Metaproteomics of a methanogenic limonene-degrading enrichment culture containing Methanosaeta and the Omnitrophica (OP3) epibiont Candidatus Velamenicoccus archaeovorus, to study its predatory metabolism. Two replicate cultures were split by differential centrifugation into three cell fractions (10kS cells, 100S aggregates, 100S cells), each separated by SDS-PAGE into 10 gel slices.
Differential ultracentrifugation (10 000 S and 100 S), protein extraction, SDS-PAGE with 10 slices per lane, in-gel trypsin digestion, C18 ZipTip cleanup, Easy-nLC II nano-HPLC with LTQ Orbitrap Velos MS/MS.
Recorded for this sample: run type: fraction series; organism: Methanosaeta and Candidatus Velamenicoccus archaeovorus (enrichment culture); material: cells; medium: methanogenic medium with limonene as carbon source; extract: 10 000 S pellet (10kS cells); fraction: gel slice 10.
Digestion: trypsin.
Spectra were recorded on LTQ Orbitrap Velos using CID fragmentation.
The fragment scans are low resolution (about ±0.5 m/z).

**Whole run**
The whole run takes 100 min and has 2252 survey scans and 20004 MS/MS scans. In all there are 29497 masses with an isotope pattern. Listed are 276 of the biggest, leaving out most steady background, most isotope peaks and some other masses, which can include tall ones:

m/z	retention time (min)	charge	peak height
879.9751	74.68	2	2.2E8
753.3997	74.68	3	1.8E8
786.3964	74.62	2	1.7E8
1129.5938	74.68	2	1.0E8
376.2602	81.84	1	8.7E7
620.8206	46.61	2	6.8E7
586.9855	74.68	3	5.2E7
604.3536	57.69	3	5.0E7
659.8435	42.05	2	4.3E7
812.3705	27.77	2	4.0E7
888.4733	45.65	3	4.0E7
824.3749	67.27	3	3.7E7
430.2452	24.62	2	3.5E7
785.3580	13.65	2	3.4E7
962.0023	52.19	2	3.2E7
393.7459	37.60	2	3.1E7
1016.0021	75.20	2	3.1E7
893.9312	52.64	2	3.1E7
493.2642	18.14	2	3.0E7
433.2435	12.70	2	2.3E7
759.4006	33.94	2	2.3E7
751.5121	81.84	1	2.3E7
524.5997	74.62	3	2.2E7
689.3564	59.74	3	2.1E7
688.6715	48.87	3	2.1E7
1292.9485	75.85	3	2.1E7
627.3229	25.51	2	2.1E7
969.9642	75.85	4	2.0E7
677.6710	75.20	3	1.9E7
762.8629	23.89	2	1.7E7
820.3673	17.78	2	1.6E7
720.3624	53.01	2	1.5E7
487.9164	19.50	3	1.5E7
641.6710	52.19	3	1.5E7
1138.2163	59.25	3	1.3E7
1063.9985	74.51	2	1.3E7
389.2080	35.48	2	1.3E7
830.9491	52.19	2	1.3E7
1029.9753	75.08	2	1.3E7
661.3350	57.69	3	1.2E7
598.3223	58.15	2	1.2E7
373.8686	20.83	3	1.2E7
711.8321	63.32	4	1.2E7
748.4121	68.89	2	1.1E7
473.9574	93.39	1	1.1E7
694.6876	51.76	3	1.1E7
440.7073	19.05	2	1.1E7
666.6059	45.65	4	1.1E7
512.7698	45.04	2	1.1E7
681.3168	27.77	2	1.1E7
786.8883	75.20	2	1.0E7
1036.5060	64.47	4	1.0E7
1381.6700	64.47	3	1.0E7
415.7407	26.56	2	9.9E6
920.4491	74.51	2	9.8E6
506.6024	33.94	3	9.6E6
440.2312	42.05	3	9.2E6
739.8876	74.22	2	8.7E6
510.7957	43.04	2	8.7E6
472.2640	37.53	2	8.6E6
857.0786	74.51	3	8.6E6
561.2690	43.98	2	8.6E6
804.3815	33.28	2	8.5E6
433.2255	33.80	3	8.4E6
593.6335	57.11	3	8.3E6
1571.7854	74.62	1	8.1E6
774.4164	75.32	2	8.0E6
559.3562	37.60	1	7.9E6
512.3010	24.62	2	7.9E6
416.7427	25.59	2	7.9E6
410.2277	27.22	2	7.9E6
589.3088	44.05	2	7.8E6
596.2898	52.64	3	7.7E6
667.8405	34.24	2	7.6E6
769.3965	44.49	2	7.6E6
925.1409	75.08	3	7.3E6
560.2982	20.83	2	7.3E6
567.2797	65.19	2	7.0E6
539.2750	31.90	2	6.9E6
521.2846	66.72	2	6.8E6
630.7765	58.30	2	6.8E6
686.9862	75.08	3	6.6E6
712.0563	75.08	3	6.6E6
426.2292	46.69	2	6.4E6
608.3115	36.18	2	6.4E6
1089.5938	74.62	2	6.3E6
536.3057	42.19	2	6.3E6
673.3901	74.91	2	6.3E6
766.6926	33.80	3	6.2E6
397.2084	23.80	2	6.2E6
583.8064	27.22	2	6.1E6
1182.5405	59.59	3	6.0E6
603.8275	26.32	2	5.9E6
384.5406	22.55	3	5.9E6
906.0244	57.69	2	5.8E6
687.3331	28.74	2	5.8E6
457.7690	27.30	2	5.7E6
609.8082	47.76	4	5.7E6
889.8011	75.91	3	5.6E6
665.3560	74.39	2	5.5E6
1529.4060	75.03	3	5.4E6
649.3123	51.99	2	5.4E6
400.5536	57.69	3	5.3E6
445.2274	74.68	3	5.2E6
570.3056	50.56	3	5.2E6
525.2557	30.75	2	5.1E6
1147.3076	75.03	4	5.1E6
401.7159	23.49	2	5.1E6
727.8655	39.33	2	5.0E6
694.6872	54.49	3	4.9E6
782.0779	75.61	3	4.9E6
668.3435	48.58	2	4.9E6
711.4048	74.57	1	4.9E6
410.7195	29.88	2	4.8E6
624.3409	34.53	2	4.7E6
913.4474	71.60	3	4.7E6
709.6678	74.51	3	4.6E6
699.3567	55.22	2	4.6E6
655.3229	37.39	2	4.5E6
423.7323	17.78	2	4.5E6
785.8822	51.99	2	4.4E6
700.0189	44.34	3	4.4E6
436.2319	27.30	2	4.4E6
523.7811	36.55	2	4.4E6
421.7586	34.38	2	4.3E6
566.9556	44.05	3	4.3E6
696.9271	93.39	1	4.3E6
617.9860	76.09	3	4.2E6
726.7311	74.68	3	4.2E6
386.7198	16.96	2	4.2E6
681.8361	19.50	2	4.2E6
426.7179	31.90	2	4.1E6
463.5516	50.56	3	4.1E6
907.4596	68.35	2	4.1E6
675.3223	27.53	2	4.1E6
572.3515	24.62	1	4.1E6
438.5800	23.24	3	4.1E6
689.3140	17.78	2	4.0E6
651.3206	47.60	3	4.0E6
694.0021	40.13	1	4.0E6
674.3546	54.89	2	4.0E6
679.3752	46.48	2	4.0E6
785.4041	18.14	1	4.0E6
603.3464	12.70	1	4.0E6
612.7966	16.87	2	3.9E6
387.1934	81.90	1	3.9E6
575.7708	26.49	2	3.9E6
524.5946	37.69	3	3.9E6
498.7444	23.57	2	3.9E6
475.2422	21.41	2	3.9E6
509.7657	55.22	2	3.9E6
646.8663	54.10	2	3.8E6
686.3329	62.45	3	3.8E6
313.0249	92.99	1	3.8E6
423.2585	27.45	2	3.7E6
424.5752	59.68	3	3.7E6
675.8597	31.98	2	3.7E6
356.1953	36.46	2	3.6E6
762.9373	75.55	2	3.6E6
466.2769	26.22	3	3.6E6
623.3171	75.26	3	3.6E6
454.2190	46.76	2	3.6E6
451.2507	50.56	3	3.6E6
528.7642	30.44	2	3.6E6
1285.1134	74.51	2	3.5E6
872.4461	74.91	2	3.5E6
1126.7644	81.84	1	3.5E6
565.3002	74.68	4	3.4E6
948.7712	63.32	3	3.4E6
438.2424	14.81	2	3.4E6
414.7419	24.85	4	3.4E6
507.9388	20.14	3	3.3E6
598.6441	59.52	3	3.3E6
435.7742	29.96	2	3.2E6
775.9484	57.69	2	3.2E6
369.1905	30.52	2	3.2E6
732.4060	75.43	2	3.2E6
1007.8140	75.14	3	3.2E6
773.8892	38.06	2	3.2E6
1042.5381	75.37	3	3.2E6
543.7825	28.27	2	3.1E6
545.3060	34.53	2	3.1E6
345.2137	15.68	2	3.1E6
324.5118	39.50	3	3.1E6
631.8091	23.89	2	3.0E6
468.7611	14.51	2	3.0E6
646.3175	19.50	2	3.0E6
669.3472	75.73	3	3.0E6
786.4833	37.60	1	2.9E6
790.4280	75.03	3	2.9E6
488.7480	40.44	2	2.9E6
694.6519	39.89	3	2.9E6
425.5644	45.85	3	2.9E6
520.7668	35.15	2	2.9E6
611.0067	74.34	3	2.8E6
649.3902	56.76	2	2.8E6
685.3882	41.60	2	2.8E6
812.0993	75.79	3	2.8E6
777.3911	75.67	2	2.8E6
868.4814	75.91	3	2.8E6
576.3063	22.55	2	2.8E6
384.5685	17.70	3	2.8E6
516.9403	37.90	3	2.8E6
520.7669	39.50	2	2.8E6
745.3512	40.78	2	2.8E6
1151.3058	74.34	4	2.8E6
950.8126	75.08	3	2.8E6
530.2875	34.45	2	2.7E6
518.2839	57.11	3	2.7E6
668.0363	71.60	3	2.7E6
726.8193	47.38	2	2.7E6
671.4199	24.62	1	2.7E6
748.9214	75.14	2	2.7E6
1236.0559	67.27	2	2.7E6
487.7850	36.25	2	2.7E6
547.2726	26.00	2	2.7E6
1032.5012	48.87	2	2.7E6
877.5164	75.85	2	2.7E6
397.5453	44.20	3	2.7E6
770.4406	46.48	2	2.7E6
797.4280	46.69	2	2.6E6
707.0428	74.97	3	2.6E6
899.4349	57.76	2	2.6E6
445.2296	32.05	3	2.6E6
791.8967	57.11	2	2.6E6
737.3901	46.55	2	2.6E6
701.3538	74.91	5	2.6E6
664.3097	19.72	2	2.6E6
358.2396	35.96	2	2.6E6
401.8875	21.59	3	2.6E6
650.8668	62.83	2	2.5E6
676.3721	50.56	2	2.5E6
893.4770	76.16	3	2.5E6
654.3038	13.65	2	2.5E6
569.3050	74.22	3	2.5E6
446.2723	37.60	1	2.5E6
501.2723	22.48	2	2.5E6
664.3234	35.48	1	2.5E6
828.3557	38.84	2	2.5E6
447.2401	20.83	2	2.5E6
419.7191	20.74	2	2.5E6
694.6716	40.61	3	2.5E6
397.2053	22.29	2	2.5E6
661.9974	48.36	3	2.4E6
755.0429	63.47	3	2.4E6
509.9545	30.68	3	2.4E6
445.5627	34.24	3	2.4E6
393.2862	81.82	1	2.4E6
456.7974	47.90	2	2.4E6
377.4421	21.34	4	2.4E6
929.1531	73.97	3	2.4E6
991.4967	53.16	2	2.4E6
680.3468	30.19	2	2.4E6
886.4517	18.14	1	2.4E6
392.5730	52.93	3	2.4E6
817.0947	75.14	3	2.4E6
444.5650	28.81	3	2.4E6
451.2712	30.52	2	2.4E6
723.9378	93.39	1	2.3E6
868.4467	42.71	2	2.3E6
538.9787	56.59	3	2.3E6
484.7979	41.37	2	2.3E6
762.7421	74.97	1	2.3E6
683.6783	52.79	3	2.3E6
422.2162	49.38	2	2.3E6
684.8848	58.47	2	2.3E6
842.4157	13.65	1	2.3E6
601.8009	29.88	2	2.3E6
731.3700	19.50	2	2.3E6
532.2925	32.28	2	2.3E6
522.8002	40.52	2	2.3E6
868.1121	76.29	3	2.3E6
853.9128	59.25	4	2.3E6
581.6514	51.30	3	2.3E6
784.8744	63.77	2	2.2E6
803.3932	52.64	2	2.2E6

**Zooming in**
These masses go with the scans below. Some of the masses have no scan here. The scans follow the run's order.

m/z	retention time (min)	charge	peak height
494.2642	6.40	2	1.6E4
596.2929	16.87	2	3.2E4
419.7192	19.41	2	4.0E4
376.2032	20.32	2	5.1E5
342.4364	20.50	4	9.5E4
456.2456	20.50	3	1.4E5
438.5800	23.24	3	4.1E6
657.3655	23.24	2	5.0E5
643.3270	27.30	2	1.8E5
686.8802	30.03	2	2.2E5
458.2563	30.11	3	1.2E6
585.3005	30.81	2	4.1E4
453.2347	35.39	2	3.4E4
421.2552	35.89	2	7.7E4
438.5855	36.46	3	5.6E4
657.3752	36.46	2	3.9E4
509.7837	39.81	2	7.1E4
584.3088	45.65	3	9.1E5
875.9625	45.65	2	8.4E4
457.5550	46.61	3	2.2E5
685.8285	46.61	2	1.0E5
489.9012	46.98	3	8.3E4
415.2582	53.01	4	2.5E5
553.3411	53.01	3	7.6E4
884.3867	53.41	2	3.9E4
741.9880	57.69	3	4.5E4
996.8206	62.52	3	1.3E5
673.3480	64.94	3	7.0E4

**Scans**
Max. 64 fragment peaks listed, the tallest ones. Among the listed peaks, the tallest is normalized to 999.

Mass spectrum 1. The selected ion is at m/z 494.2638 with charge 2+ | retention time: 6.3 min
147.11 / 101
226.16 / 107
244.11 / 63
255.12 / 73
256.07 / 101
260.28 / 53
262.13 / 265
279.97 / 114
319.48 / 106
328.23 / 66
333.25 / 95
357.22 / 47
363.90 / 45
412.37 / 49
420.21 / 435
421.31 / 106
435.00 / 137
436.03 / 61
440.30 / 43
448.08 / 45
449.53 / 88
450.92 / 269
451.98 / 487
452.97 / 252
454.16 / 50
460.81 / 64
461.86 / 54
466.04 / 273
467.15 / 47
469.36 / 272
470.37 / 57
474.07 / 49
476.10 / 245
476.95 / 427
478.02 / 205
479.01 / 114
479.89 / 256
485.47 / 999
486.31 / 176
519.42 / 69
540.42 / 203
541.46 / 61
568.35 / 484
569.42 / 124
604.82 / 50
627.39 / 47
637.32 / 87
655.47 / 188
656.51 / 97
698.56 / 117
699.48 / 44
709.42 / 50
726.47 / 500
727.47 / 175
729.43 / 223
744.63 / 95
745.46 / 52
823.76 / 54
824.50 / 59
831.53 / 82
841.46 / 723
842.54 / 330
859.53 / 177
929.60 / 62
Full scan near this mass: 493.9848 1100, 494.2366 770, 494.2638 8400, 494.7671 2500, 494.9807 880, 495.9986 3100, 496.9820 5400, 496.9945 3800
Suggested sequence: RSPQVSADK (0.99)
Assigned peaks: y1+ at 147.11, b2-H2O+ at 226.16, y5++ at 260.28, y2+ at 262.13, y3+ at 333.25, y4+ at 420.21, y4+ iso1 at 421.31, b4+ at 469.36, b4+ iso1 at 470.37, precursor-H2O++ at 485.47, y5+ at 519.42, b5+ at 568.35, b5+ iso1 at 569.42, a6+ at 627.39, b6-H2O+ at 637.32, b6+ at 655.47, b6+ iso1 at 656.51, b7-NH3+ at 709.42, b7+ at 726.47, b7+ iso1 at 727.47, b8-NH3+ at 824.50, y8+ at 831.53, b8+ at 841.46, b8+ iso1 at 842.54

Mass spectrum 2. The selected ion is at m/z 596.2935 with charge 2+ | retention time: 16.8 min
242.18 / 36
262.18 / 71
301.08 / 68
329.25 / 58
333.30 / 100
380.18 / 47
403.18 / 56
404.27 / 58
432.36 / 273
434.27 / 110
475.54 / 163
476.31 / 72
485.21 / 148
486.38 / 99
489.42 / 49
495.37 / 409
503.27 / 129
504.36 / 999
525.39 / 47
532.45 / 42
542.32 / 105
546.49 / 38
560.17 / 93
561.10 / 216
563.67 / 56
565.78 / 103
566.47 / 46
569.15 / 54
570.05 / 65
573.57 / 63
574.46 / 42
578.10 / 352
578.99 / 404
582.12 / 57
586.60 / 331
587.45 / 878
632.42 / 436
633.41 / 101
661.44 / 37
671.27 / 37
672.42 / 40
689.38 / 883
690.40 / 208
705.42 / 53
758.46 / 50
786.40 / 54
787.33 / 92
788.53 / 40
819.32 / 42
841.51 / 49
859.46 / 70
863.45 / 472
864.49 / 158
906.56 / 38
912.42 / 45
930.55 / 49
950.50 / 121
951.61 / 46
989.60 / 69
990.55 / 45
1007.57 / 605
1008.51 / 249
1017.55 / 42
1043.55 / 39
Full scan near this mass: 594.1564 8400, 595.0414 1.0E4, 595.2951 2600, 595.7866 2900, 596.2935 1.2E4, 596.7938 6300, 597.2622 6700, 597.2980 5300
Suggested sequence: AIGSC[Propionamide]GPTTASR (0.99)
Assigned peaks: b3+ at 242.18, y2+ at 262.18, b4+ at 329.25, y3+ at 333.30, y8++ at 432.36, y4+ at 434.27, b5-H2O+ at 485.21, b5+ at 503.27, y10++ at 504.36, b6-H2O+ at 542.32, b6+ at 560.17, y11++ at 561.10, precursor-H2O++ at 587.45, y6+ at 632.42, y6+ iso1 at 633.41, y7-NH3+ at 672.42, y7+ at 689.38, y7+ iso1 at 690.40, b8+ at 758.46, b9-H2O+ at 841.51, b9+ at 859.46, y8+ at 863.45, y8+ iso1 at 864.49, b10-H2O+ at 912.42, b10+ at 930.55, y9+ at 950.50, y9+ iso1 at 951.61, y10+ at 1007.57, y10+ iso1 at 1008.51, b11+ at 1017.55

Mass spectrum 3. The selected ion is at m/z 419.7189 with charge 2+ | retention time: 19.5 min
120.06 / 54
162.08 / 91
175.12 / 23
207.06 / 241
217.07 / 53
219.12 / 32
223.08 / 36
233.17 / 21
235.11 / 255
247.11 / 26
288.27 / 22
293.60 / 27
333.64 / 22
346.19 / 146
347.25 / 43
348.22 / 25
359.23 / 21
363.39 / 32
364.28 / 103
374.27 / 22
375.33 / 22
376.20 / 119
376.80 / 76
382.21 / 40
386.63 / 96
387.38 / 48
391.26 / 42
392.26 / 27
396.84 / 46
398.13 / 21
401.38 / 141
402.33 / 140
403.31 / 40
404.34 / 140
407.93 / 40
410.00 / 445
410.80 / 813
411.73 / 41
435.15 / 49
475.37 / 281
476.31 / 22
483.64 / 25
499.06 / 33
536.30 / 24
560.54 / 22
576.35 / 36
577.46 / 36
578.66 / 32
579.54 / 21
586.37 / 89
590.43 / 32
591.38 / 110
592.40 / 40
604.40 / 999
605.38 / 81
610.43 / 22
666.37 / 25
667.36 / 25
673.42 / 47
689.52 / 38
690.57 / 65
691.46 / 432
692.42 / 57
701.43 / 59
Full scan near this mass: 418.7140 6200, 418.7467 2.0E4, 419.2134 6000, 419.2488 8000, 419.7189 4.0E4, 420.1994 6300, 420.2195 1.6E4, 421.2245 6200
Suggested sequence: FSEAGSLK (0.99)
Assigned peaks: a2+ at 207.06, b2-H2O+ at 217.07, b2+ at 235.11, b3-H2O+ at 346.19, b3+ at 364.28, y4+ at 404.34, precursor-H2O++ at 410.80, y5+ at 475.37, y5+ iso1 at 476.31, y6-H2O+ at 586.37, y6+ at 604.40, y6+ iso1 at 605.38, y7-H2O+ at 673.42, y7+ at 691.46, b7+ at 692.42

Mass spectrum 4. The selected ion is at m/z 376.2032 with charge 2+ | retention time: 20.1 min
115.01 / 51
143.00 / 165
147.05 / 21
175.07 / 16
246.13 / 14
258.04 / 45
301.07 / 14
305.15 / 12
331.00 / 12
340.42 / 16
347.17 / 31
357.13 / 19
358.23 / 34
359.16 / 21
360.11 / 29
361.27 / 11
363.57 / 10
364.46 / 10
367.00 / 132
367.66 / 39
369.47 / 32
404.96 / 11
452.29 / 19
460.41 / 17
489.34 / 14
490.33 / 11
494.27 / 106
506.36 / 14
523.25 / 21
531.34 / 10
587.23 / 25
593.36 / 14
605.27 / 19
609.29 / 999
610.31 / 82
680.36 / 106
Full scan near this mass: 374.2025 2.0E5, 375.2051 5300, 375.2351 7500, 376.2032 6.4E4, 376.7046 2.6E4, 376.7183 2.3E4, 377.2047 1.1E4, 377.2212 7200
Suggested sequence: AADFTVK (0.99)
Assigned peaks: a2+ at 115.01, b2+ at 143.00, y1+ at 147.05, b3+ at 258.04, y3+ at 347.17, precursor-H2O++ at 367.00, y4+ at 494.27, b6-H2O+ at 587.23, y5+ at 609.29, y5+ iso1 at 610.31, y6+ at 680.36

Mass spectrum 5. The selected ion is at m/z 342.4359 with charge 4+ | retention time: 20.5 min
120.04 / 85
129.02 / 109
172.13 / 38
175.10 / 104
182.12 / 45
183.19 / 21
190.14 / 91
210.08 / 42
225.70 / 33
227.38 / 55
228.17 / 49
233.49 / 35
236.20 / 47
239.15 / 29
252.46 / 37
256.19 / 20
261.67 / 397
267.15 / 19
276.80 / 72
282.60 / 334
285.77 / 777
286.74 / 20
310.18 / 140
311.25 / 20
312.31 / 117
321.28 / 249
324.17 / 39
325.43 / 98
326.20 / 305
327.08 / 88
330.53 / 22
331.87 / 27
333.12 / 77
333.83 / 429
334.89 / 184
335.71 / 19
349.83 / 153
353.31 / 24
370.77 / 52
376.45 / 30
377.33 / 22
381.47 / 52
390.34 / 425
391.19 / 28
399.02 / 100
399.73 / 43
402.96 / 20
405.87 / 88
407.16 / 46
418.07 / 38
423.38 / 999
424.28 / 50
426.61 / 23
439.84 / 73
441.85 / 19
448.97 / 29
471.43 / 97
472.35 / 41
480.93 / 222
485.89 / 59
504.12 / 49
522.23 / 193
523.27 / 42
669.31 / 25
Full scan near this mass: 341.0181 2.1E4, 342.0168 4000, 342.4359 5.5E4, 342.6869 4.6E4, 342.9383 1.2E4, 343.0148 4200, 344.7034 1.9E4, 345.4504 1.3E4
Suggested sequence: THAPDFQVKPAR (0.99)
Assigned peaks: F immonium at 120.04, y1+ at 175.10, b2+ at 239.15, b5++ at 261.67, y7+++ at 282.60, y5++ at 285.77, b3+ at 310.18, b6-H2O++ or y3-NH3+ at 326.20, y6++ at 349.83, b7-H2O++ at 390.34, b7++ at 399.02, b4+ at 407.16, y7++ at 423.38, y4+ at 471.43, y4+ iso1 at 472.35, y8++ at 480.93, b5+ at 522.23, b5+ iso1 at 523.27, b6+ at 669.31

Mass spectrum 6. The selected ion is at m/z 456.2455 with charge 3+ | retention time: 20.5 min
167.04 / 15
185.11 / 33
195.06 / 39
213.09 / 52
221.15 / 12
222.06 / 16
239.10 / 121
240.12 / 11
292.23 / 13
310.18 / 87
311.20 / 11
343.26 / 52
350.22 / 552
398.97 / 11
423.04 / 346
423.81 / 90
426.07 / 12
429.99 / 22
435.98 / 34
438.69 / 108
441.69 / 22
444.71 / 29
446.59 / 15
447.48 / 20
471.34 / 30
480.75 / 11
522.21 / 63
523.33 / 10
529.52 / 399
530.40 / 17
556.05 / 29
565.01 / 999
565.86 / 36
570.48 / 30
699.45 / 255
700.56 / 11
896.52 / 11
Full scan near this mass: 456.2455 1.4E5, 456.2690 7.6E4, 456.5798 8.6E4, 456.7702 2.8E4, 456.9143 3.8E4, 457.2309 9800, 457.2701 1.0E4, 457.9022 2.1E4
Same neutral mass as scan 5, at another charge and at about the same time. The peaks in common include scan 5's b2+, b3+, b5+ and y4+.
Suggested sequence: THAPDFQVKPAR (0.99)
Assigned peaks: b2+ at 239.10, b3+ at 310.18, y3+ at 343.26, y7++ or y11+++ at 423.04, y4+ at 471.34, b5+ at 522.21, b5+ iso1 at 523.33, y9++ at 529.52, y10-H2O++ at 556.05, y10++ at 565.01, y5+ at 570.48

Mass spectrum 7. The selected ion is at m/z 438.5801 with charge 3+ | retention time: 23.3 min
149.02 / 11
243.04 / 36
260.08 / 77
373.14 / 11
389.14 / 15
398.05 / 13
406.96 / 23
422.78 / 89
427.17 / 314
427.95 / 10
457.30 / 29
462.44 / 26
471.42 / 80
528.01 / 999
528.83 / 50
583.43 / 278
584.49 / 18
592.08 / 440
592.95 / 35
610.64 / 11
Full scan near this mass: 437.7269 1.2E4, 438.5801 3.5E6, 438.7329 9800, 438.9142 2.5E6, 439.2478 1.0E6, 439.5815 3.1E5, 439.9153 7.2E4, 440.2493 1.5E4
Suggested sequence: MQLEQVKPAAAK (0.99)
Assigned peaks: b2-NH3+ at 243.04, b2+ at 260.08, y8++ at 406.96, y5+ at 457.30, y9-H2O++ at 462.44, y9++ at 471.42, y10++ at 528.01, y11++ at 592.08

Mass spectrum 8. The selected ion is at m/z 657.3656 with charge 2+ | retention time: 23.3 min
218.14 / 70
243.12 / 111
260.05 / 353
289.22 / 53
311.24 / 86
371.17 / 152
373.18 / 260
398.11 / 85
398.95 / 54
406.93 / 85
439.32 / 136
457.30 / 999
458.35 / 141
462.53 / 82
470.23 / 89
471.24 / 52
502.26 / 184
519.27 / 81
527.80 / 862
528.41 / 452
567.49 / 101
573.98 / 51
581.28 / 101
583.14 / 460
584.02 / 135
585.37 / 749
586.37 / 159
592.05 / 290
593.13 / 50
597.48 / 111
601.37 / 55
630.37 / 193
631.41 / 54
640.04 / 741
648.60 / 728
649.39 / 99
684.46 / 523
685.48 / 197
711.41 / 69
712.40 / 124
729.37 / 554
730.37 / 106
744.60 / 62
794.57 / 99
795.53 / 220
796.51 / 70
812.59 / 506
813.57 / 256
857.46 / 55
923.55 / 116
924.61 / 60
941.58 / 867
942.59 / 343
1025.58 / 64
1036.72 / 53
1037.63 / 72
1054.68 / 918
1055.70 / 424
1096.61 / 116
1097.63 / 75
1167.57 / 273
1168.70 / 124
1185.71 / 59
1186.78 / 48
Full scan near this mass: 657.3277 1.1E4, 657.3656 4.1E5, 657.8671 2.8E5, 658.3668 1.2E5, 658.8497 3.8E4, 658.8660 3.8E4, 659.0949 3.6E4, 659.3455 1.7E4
The same neutral mass as scan 7, at another charge and at about the same time. Recurring here: that scan's b2+, y5+, y8++, y10++ and y11++.
Suggested sequence: MQLEQVKPAAAK (0.99)
Assigned peaks: y2+ at 218.14, b2-NH3+ at 243.12, b2+ at 260.05, y3+ at 289.22, b3+ at 373.18, y8++ at 406.93, y5-H2O+ at 439.32, y5+ at 457.30, y5+ iso1 at 458.35, b4+ at 502.26, y10++ at 527.80, y6+ at 585.37, y6+ iso1 at 586.37, y11++ at 592.05, b5+ at 630.37, b5+ iso1 at 631.41, precursor-H2O++ at 648.60, y7+ at 684.46, y7+ iso1 at 685.48, b6-H2O+ at 711.41, b6-NH3+ at 712.40, b6+ at 729.37, b6+ iso1 at 730.37, y8-NH3+ at 795.53, y8-NH3+ iso1 at 796.51, y8+ at 812.59, y8+ iso1 at 813.57, b7+ at 857.46, y9-H2O+ at 923.55, y9+ at 941.58, y9+ iso1 at 942.59, b9+ at 1025.58, y10-H2O+ at 1036.72, y10-NH3+ at 1037.63, y10+ at 1054.68, y10+ iso1 at 1055.70, b10+ at 1096.61, b10+ iso1 at 1097.63, b11+ at 1167.57, b11+ iso1 at 1168.70

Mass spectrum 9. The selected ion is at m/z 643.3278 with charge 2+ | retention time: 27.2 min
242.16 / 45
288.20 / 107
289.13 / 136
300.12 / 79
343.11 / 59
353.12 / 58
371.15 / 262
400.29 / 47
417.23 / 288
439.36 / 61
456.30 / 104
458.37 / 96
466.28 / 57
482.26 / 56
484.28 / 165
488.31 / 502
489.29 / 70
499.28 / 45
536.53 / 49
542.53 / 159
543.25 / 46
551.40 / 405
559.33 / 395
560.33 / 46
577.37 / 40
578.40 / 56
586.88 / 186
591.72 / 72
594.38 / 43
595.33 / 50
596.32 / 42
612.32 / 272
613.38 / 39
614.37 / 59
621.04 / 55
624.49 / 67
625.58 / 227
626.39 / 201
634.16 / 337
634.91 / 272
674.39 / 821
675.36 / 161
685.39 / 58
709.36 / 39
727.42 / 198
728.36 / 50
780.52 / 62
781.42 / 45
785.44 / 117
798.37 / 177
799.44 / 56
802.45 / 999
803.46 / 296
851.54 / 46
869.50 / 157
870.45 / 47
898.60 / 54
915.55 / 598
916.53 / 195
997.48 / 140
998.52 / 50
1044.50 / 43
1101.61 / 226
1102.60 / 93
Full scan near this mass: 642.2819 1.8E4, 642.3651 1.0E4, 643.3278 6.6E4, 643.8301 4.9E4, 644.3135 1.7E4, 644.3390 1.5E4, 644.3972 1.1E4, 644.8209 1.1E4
Suggested sequence: LAGELQDAAQGRG (0.99)
Assigned peaks: b3+ at 242.16, y3+ at 289.13, b4-H2O+ at 353.12, b4+ at 371.15, y4-NH3+ at 400.29, y4+ at 417.23, a5+ at 456.30, y9++ at 458.37, b5-H2O+ at 466.28, b5+ at 484.28, y5+ at 488.31, y5+ iso1 at 489.29, y11-H2O++ at 542.53, y11++ at 551.40, y6+ at 559.33, y6+ iso1 at 560.33, y12++ at 586.88, b6-H2O+ at 594.38, b6-NH3+ at 595.33, b6+ at 612.32, b6+ iso1 at 613.38, precursor-H2O++ at 634.16, y7+ at 674.39, y7+ iso1 at 675.36, b7-H2O+ at 709.36, b7+ at 727.42, b7+ iso1 at 728.36, b8-H2O+ at 780.52, y8-NH3+ at 785.44, b8+ at 798.37, b8+ iso1 at 799.44, y8+ at 802.45, y8+ iso1 at 803.46, b9-H2O+ at 851.54, b9+ at 869.50, b9+ iso1 at 870.45, y9+ at 915.55, y9+ iso1 at 916.53, b10+ at 997.48, b10+ iso1 at 998.52, y10+ at 1044.50, y11+ at 1101.61, y11+ iso1 at 1102.60

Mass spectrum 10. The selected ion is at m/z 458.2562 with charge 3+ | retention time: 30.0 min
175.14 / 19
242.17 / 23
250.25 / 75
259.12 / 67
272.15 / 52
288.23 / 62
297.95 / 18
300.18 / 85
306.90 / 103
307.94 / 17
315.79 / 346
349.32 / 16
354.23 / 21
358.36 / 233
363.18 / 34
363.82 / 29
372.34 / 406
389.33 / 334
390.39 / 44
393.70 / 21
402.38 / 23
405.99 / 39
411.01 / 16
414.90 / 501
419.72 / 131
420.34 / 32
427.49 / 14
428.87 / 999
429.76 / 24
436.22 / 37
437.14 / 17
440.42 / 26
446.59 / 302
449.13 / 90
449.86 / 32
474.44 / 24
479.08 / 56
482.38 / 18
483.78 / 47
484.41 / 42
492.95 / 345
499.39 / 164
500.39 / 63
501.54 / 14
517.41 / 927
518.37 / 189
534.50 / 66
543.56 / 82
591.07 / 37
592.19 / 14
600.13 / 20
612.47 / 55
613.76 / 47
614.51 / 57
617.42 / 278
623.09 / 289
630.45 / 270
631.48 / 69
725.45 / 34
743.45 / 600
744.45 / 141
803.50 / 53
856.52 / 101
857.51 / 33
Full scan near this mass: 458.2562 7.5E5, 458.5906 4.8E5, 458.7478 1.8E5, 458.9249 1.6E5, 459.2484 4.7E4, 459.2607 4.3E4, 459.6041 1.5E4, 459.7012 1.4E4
Suggested sequence: GASREEIIQTIR (0.99)
Assigned peaks: y2+ at 288.23, b6-H2O++ at 306.90, b6++ at 315.79, b4-H2O+ at 354.23, y3+ at 389.33, y3+ iso1 at 390.39, b8-H2O++ at 419.72, b8++ at 428.87, b9++ at 492.95, y4-H2O+ at 499.39, y4+ at 517.41, y4+ iso1 at 518.37, b10++ at 543.56, b11++ at 600.13, y10++ at 623.09, y5+ at 630.45, y5+ iso1 at 631.48, b7+ or y6+ at 743.45, b8+ at 856.52, b8+ iso1 at 857.51

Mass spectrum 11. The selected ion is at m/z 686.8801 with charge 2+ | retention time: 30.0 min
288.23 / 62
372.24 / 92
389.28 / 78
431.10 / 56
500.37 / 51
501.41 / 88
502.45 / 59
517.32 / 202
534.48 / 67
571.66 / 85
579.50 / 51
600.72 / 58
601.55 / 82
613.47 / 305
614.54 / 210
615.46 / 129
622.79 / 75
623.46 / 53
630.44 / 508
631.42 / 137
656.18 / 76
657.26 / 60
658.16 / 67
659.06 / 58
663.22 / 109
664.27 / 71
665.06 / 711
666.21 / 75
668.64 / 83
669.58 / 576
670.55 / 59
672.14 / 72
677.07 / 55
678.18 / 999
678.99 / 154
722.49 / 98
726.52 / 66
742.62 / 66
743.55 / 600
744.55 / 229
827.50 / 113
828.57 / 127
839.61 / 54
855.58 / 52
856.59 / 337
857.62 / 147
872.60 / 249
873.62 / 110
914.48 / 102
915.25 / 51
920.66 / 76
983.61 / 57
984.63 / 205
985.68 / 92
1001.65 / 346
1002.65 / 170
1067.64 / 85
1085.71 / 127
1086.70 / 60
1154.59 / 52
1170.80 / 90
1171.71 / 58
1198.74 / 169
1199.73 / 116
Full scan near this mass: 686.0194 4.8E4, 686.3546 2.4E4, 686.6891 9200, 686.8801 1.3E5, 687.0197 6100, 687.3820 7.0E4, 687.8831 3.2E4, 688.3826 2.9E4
The same neutral mass as scan 10, at another charge and at about the same time. The peaks in common include scan 10's b8+, y2+, y3+, y4+ and y5+.
Suggested sequence: GASREEIIQTIR (0.99)
Assigned peaks: y2+ at 288.23, b4+ at 372.24, y3+ at 389.28, y4-NH3+ at 500.37, b5+ or y8++ at 501.41, y4+ at 517.32, y9++ at 579.50, y5-NH3+ at 613.47, y5+ at 630.44, y5+ iso1 at 631.42, precursor-H2O++ at 678.18, y6+ at 743.55, y6+ iso1 at 744.55, a8+ at 828.57, b8-NH3+ at 839.61, y7-NH3+ at 855.58, b8+ at 856.59, b8+ iso1 at 857.62, y7+ at 872.60, y7+ iso1 at 873.62, y8-H2O+ at 983.61, b9+ at 984.63, b9+ iso1 at 985.68, y8+ at 1001.65, y8+ iso1 at 1002.65, b10-H2O+ at 1067.64, b10+ at 1085.71, b10+ iso1 at 1086.70, b11+ at 1198.74, b11+ iso1 at 1199.73

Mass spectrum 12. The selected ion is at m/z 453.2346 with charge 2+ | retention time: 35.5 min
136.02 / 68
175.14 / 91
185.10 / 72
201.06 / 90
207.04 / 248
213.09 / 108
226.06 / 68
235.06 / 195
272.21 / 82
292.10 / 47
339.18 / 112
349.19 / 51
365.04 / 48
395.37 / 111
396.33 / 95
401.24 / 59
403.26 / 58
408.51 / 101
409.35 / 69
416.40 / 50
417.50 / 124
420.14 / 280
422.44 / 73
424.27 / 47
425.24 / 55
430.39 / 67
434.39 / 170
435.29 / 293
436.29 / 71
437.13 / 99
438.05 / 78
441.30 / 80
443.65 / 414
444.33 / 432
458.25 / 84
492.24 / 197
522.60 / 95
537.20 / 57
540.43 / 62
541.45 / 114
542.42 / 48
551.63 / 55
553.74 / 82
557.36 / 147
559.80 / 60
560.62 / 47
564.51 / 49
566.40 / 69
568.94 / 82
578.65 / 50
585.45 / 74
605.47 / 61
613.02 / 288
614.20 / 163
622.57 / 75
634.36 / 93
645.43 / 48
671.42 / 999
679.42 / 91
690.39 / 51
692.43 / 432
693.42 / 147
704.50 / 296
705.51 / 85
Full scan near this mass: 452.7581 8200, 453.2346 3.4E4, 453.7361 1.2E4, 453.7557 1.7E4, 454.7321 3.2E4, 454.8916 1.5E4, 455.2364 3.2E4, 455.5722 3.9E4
Suggested sequence: AYGGVWPR (0.99)
Assigned peaks: Y immonium at 136.02, y1+ at 175.14, b2+ at 235.06, y2+ at 272.21, b3+ at 292.10, b4+ at 349.19, y3-NH3+ at 441.30, precursor-H2O++ at 444.33, y3+ at 458.25, y4+ at 557.36, b6+ at 634.36, y6+ at 671.42

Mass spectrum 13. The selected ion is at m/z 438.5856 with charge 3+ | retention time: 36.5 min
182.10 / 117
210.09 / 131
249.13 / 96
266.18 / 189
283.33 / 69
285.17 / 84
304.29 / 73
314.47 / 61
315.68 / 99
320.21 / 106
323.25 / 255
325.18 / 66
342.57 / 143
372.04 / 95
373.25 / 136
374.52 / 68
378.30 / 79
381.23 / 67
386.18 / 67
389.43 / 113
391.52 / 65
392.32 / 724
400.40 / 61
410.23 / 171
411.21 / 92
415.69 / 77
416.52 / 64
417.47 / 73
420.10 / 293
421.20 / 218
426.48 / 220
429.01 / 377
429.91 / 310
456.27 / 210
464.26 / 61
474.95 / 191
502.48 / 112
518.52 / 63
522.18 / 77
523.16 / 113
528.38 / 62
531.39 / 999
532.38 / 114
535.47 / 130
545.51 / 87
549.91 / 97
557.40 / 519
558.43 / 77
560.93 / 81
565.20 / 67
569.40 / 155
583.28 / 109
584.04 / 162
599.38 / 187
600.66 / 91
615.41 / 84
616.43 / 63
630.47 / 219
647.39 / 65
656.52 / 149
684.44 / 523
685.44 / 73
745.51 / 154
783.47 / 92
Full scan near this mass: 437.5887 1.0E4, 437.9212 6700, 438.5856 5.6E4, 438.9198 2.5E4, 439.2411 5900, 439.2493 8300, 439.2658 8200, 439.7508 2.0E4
Suggested sequence: RIDALDVPSTVK (0.99)
Assigned peaks: y5++ at 266.18, y6++ at 315.68, y7++ at 373.25, b7++ at 392.32, b4+ at 456.27, y10++ at 523.16, y5+ at 531.39, y5+ iso1 at 532.38, b5+ at 569.40, y6+ at 630.47, b6+ at 684.44, b6+ iso1 at 685.44, y7+ at 745.51, b7+ at 783.47

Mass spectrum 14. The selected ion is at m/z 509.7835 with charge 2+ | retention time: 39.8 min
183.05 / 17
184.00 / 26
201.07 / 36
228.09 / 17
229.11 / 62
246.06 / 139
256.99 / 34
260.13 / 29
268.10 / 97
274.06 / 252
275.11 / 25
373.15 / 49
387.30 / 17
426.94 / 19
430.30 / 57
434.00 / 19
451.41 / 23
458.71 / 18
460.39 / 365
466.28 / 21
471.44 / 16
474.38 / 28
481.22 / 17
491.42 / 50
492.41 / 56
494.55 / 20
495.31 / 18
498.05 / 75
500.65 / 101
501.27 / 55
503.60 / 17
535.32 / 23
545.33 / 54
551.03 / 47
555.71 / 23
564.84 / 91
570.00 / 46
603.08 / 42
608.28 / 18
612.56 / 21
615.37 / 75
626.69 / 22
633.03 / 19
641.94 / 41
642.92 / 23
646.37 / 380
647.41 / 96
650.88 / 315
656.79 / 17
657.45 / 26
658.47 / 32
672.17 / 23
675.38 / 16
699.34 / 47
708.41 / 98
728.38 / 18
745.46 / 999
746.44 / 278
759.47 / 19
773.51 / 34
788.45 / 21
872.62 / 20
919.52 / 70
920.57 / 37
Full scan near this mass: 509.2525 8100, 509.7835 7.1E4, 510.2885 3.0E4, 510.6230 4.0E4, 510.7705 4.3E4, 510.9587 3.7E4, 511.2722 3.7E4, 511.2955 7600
Suggested sequence: VC[Propionamide]VTDGILK (0.99)
Assigned peaks: a2+ at 246.06, y2+ at 260.13, b2+ at 274.06, y4+ at 430.30, y8++ at 460.39, b4+ at 474.38, precursor-H2O++ at 500.65, y5+ at 545.33, y6+ at 646.37, y6+ iso1 at 647.41, y7+ at 745.46, y7+ iso1 at 746.44, y8+ at 919.52, y8+ iso1 at 920.57

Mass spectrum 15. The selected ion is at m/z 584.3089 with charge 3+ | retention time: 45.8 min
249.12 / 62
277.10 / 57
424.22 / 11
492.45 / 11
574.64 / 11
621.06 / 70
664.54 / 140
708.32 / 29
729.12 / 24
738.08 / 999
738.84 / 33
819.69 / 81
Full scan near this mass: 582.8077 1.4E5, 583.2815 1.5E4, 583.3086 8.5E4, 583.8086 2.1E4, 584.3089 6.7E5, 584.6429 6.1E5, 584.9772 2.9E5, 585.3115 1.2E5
Suggested sequence: LYFSGAIEVAPDKQGR (0.90)
Assigned peaks: a2+ at 249.12, b2+ at 277.10, b3+ at 424.22, y12++ at 621.06, y13++ at 664.54, y14-H2O++ at 729.12, y14++ at 738.08, y15++ at 819.69

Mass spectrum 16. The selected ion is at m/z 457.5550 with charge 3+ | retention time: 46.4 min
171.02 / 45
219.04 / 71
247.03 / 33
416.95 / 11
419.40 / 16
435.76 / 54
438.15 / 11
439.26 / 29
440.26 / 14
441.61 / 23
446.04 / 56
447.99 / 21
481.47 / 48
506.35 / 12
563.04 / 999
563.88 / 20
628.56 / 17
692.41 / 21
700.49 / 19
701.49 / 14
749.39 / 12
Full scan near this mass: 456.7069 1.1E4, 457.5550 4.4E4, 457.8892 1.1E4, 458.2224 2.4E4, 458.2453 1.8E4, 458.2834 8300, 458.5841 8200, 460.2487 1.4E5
Suggested sequence: DMYEIIKESDK (0.90)
Assigned peaks: a2+ at 219.04, b2+ at 247.03, y8++ at 481.47, y9++ at 563.04

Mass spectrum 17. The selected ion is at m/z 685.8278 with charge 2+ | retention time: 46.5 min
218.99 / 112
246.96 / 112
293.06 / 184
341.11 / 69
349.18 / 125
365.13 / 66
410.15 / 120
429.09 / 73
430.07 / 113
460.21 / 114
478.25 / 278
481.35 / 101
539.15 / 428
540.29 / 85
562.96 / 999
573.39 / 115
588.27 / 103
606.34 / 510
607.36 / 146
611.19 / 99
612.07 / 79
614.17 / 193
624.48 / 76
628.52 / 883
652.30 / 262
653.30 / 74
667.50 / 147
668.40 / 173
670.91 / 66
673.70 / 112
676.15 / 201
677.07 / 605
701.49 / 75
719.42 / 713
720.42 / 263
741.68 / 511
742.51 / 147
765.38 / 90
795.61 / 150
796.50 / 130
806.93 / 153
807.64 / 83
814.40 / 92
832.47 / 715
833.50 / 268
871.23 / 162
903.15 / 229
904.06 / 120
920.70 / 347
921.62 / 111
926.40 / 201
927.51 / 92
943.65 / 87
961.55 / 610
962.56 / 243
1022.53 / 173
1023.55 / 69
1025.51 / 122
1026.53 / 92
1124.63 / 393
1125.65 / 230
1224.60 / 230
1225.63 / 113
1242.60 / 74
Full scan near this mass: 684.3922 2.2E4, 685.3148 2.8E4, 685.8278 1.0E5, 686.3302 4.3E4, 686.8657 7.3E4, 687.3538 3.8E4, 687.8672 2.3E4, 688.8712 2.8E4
Suggested sequence: DMYEIIKESDK (0.99)
Assigned peaks: y3+ at 349.18, b3+ at 410.15, y4-H2O+ at 460.21, y4+ at 478.25, y8++ at 481.35, b4+ at 539.15, b4+ iso1 at 540.29, y9++ at 562.96, y5+ at 606.34, y5+ iso1 at 607.36, y10++ at 628.52, b5+ at 652.30, b5+ iso1 at 653.30, precursor-H2O++ at 677.07, y6-H2O+ at 701.49, y6+ at 719.42, y6+ iso1 at 720.42, b6+ at 765.38, y7+ at 832.47, y7+ iso1 at 833.50, y8+ at 961.55, y8+ iso1 at 962.56, b8+ at 1022.53, b8+ iso1 at 1023.55, y9+ at 1124.63, y9+ iso1 at 1125.65, b10+ at 1224.60, b10+ iso1 at 1225.63

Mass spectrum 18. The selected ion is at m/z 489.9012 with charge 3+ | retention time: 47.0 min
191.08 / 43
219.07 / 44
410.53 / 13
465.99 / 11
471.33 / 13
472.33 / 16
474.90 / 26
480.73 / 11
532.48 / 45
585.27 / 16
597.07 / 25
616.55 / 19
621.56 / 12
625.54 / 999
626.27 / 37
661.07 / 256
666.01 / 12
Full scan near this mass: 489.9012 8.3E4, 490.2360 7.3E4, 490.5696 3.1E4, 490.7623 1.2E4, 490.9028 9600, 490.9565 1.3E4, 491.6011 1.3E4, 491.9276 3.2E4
Suggested sequence: FAGEDEQFHFIK (0.99)
Assigned peaks: a2+ at 191.08, b2+ at 219.07, y7++ at 474.90, y8++ at 532.48, y9++ at 597.07, y10++ at 625.54, y11++ at 661.07

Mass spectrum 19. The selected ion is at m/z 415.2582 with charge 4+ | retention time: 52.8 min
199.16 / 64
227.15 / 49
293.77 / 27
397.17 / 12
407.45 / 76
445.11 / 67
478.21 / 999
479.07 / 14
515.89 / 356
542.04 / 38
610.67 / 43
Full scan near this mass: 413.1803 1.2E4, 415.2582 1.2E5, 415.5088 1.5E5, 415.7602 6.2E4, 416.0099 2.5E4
Suggested sequence: ILVIHGPNLDLLGKR (0.99)
Assigned peaks: a2+ at 199.16, b2+ at 227.15, y5++ at 293.77, y11+++ at 407.45, y12+++ at 445.11, y13+++ at 478.21, y14+++ at 515.89, y10++ at 542.04, y11++ at 610.67

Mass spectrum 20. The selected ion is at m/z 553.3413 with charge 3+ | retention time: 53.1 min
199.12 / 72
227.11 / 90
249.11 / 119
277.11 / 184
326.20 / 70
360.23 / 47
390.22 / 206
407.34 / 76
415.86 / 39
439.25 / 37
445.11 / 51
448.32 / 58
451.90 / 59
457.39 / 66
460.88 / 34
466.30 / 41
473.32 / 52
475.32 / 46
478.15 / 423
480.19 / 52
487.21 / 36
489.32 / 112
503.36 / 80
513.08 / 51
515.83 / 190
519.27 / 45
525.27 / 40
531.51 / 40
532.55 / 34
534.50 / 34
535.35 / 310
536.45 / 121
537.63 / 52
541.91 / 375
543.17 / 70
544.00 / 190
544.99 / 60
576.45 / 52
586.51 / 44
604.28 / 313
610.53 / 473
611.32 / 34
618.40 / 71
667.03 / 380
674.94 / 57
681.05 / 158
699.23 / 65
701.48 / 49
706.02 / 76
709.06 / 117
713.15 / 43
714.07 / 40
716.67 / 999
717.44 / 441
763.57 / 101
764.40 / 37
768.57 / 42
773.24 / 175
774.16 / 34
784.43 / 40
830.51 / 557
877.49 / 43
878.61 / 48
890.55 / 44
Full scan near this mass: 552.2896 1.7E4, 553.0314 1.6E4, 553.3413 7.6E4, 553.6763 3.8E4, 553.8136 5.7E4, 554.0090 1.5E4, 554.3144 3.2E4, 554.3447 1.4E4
Same neutral mass as scan 19, at another charge and at about the same time. The peaks in common include that scan's b2+, y10++, y11++, y13+++ and y14+++.
Suggested sequence: ILVIHGPNLDLLGKR (0.99)
Assigned peaks: b2+ at 227.11, b3+ at 326.20, y3+ at 360.23, b4+ at 439.25, y4+ at 473.32, y13+++ at 478.15, y14+++ at 515.83, y10++ at 541.91, b5+ at 576.45, y5+ at 586.51, y11++ at 610.53, y12++ at 667.03, y6+ at 701.48, y13++ at 716.67, y14++ at 773.24

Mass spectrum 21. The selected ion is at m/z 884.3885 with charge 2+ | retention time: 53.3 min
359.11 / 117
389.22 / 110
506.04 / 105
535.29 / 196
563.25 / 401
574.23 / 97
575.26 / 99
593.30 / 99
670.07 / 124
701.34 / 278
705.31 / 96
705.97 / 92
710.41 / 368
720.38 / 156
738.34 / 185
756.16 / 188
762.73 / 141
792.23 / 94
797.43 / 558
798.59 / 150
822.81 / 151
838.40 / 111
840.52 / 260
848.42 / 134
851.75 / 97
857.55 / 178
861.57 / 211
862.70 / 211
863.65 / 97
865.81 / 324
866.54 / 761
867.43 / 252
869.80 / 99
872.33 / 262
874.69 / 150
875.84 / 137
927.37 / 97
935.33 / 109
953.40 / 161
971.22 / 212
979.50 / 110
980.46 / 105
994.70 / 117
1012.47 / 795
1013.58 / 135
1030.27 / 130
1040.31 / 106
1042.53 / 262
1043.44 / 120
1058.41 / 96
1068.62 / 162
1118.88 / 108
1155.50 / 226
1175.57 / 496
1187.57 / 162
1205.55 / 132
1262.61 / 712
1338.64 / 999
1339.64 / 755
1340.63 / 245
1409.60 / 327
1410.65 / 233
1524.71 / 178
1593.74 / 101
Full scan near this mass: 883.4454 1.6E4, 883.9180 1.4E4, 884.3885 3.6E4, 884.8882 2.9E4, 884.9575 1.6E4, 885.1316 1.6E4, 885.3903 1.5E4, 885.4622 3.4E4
Suggested sequence: DQDFSYQSSFC[Propionamide]TLR (0.99)
Assigned peaks: b3+ at 359.11, y3+ at 389.22, b4+ at 506.04, y4+ at 563.25, b5-H2O+ at 575.26, b5+ at 593.30, y11++ at 705.31, y5+ at 710.41, b6-H2O+ at 738.34, b6+ at 756.16, y12++ at 762.73, y6+ at 797.43, y6+ iso1 at 798.59, b8-H2O+ at 953.40, b8+ at 971.22, y8+ at 1012.47, y8+ iso1 at 1013.58, b9-H2O+ at 1040.31, b9+ at 1058.41, y9+ at 1175.57, b10+ at 1205.55, y10+ at 1262.61, y11+ at 1409.60, y11+ iso1 at 1410.65, y12+ at 1524.71, b13+ at 1593.74

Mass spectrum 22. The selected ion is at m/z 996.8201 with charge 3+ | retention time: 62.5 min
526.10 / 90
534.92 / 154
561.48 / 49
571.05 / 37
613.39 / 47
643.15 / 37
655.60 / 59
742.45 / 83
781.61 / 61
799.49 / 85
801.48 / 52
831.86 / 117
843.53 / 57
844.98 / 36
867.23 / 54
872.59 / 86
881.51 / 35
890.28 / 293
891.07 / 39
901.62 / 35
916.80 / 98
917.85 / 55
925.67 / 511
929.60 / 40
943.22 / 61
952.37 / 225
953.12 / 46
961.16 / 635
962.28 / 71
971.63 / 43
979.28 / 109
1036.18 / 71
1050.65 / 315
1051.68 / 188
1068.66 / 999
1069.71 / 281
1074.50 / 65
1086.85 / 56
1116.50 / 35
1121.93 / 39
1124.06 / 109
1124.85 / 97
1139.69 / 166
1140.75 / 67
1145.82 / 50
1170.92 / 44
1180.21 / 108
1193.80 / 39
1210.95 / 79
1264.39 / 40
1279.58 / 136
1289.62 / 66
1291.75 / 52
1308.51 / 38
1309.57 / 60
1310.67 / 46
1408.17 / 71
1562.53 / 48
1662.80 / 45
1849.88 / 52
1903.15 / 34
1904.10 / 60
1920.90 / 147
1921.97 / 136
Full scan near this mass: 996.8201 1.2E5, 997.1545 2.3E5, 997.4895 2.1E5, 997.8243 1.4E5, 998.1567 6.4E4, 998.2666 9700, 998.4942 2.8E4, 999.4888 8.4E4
Suggested sequence: SGYSFAWTGGTNTYSVVAAPQTPNVTGVR (0.90)
Assigned peaks: y10++ at 534.92, b6+ at 613.39, y13++ at 655.60, y7+ at 742.45, b7+ at 799.49, b16-H2O++ or b16-NH3++ at 831.86, y8+ at 843.53, b17++ at 890.28, b18++ at 925.67, b19++ at 961.16, y9+ at 971.63, y19-H2O++ at 979.28, y21-H2O++ at 1036.18, y10-H2O+ at 1050.65, y10-H2O+ iso1 at 1051.68, y10+ at 1068.66, y10+ iso1 at 1069.71, b22++ at 1124.06, y11+ at 1139.69, y11+ iso1 at 1140.75, b25++ at 1279.58, y13-H2O+ at 1291.75, b16-NH3+ at 1662.80, b18+ at 1849.88, b19+ at 1920.90, b19+ iso1 at 1921.97

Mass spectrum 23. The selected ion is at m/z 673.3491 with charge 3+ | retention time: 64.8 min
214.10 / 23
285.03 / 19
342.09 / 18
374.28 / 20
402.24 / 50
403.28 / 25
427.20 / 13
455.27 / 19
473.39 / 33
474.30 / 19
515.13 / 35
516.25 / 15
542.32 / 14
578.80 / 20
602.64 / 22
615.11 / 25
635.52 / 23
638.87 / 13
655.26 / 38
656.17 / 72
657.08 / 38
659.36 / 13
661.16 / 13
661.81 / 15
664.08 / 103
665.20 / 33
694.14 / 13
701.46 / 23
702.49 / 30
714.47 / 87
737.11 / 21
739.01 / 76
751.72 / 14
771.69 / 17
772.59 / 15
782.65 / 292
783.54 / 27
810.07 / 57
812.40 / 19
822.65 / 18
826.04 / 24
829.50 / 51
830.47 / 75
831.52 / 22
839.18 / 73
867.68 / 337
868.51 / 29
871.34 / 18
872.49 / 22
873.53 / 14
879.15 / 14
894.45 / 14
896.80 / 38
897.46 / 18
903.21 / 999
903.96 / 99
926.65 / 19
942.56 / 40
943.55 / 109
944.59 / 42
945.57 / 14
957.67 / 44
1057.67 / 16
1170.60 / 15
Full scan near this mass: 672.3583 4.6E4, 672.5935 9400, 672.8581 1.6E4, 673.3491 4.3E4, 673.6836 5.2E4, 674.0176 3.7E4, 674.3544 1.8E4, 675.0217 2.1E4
Suggested sequence: NVAGISFTGENAALEIFHK (0.90)
Assigned peaks: b2+ at 214.10, y11++ at 615.11, y18+++ at 635.52, y5-H2O+ at 655.26, y13++ at 739.01, y14++ at 782.65, b9-H2O+ at 829.50, y15++ at 839.18, y16++ at 867.68, y17++ at 903.21, y18-H2O++ at 943.55

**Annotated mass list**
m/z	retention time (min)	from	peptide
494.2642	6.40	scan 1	RSPQVSADK
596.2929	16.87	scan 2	AIGSC[Propionamide]GPTTASR
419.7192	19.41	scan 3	FSEAGSLK
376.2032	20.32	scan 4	AADFTVK
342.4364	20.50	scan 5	THAPDFQVKPAR
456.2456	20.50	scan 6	THAPDFQVKPAR
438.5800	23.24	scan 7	MQLEQVKPAAAK
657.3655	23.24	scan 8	MQLEQVKPAAAK
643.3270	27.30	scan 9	LAGELQDAAQGRG
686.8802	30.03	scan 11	GASREEIIQTIR
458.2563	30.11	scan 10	GASREEIIQTIR
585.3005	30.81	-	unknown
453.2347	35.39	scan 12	AYGGVWPR
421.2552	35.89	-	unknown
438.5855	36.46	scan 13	RIDALDVPSTVK
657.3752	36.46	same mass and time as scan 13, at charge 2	RIDALDVPSTVK
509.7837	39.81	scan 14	VC[Propionamide]VTDGILK
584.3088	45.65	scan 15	LYFSGAIEVAPDKQGR
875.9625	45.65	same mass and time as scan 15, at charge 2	LYFSGAIEVAPDKQGR
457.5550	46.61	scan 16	DMYEIIKESDK
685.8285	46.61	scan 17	DMYEIIKESDK
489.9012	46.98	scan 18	FAGEDEQFHFIK
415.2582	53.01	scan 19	ILVIHGPNLDLLGKR
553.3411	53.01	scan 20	ILVIHGPNLDLLGKR
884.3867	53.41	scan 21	DQDFSYQSSFC[Propionamide]TLR
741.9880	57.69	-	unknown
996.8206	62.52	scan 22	SGYSFAWTGGTNTYSVVAAPQTPNVTGVR
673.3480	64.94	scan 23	NVAGISFTGENAALEIFHK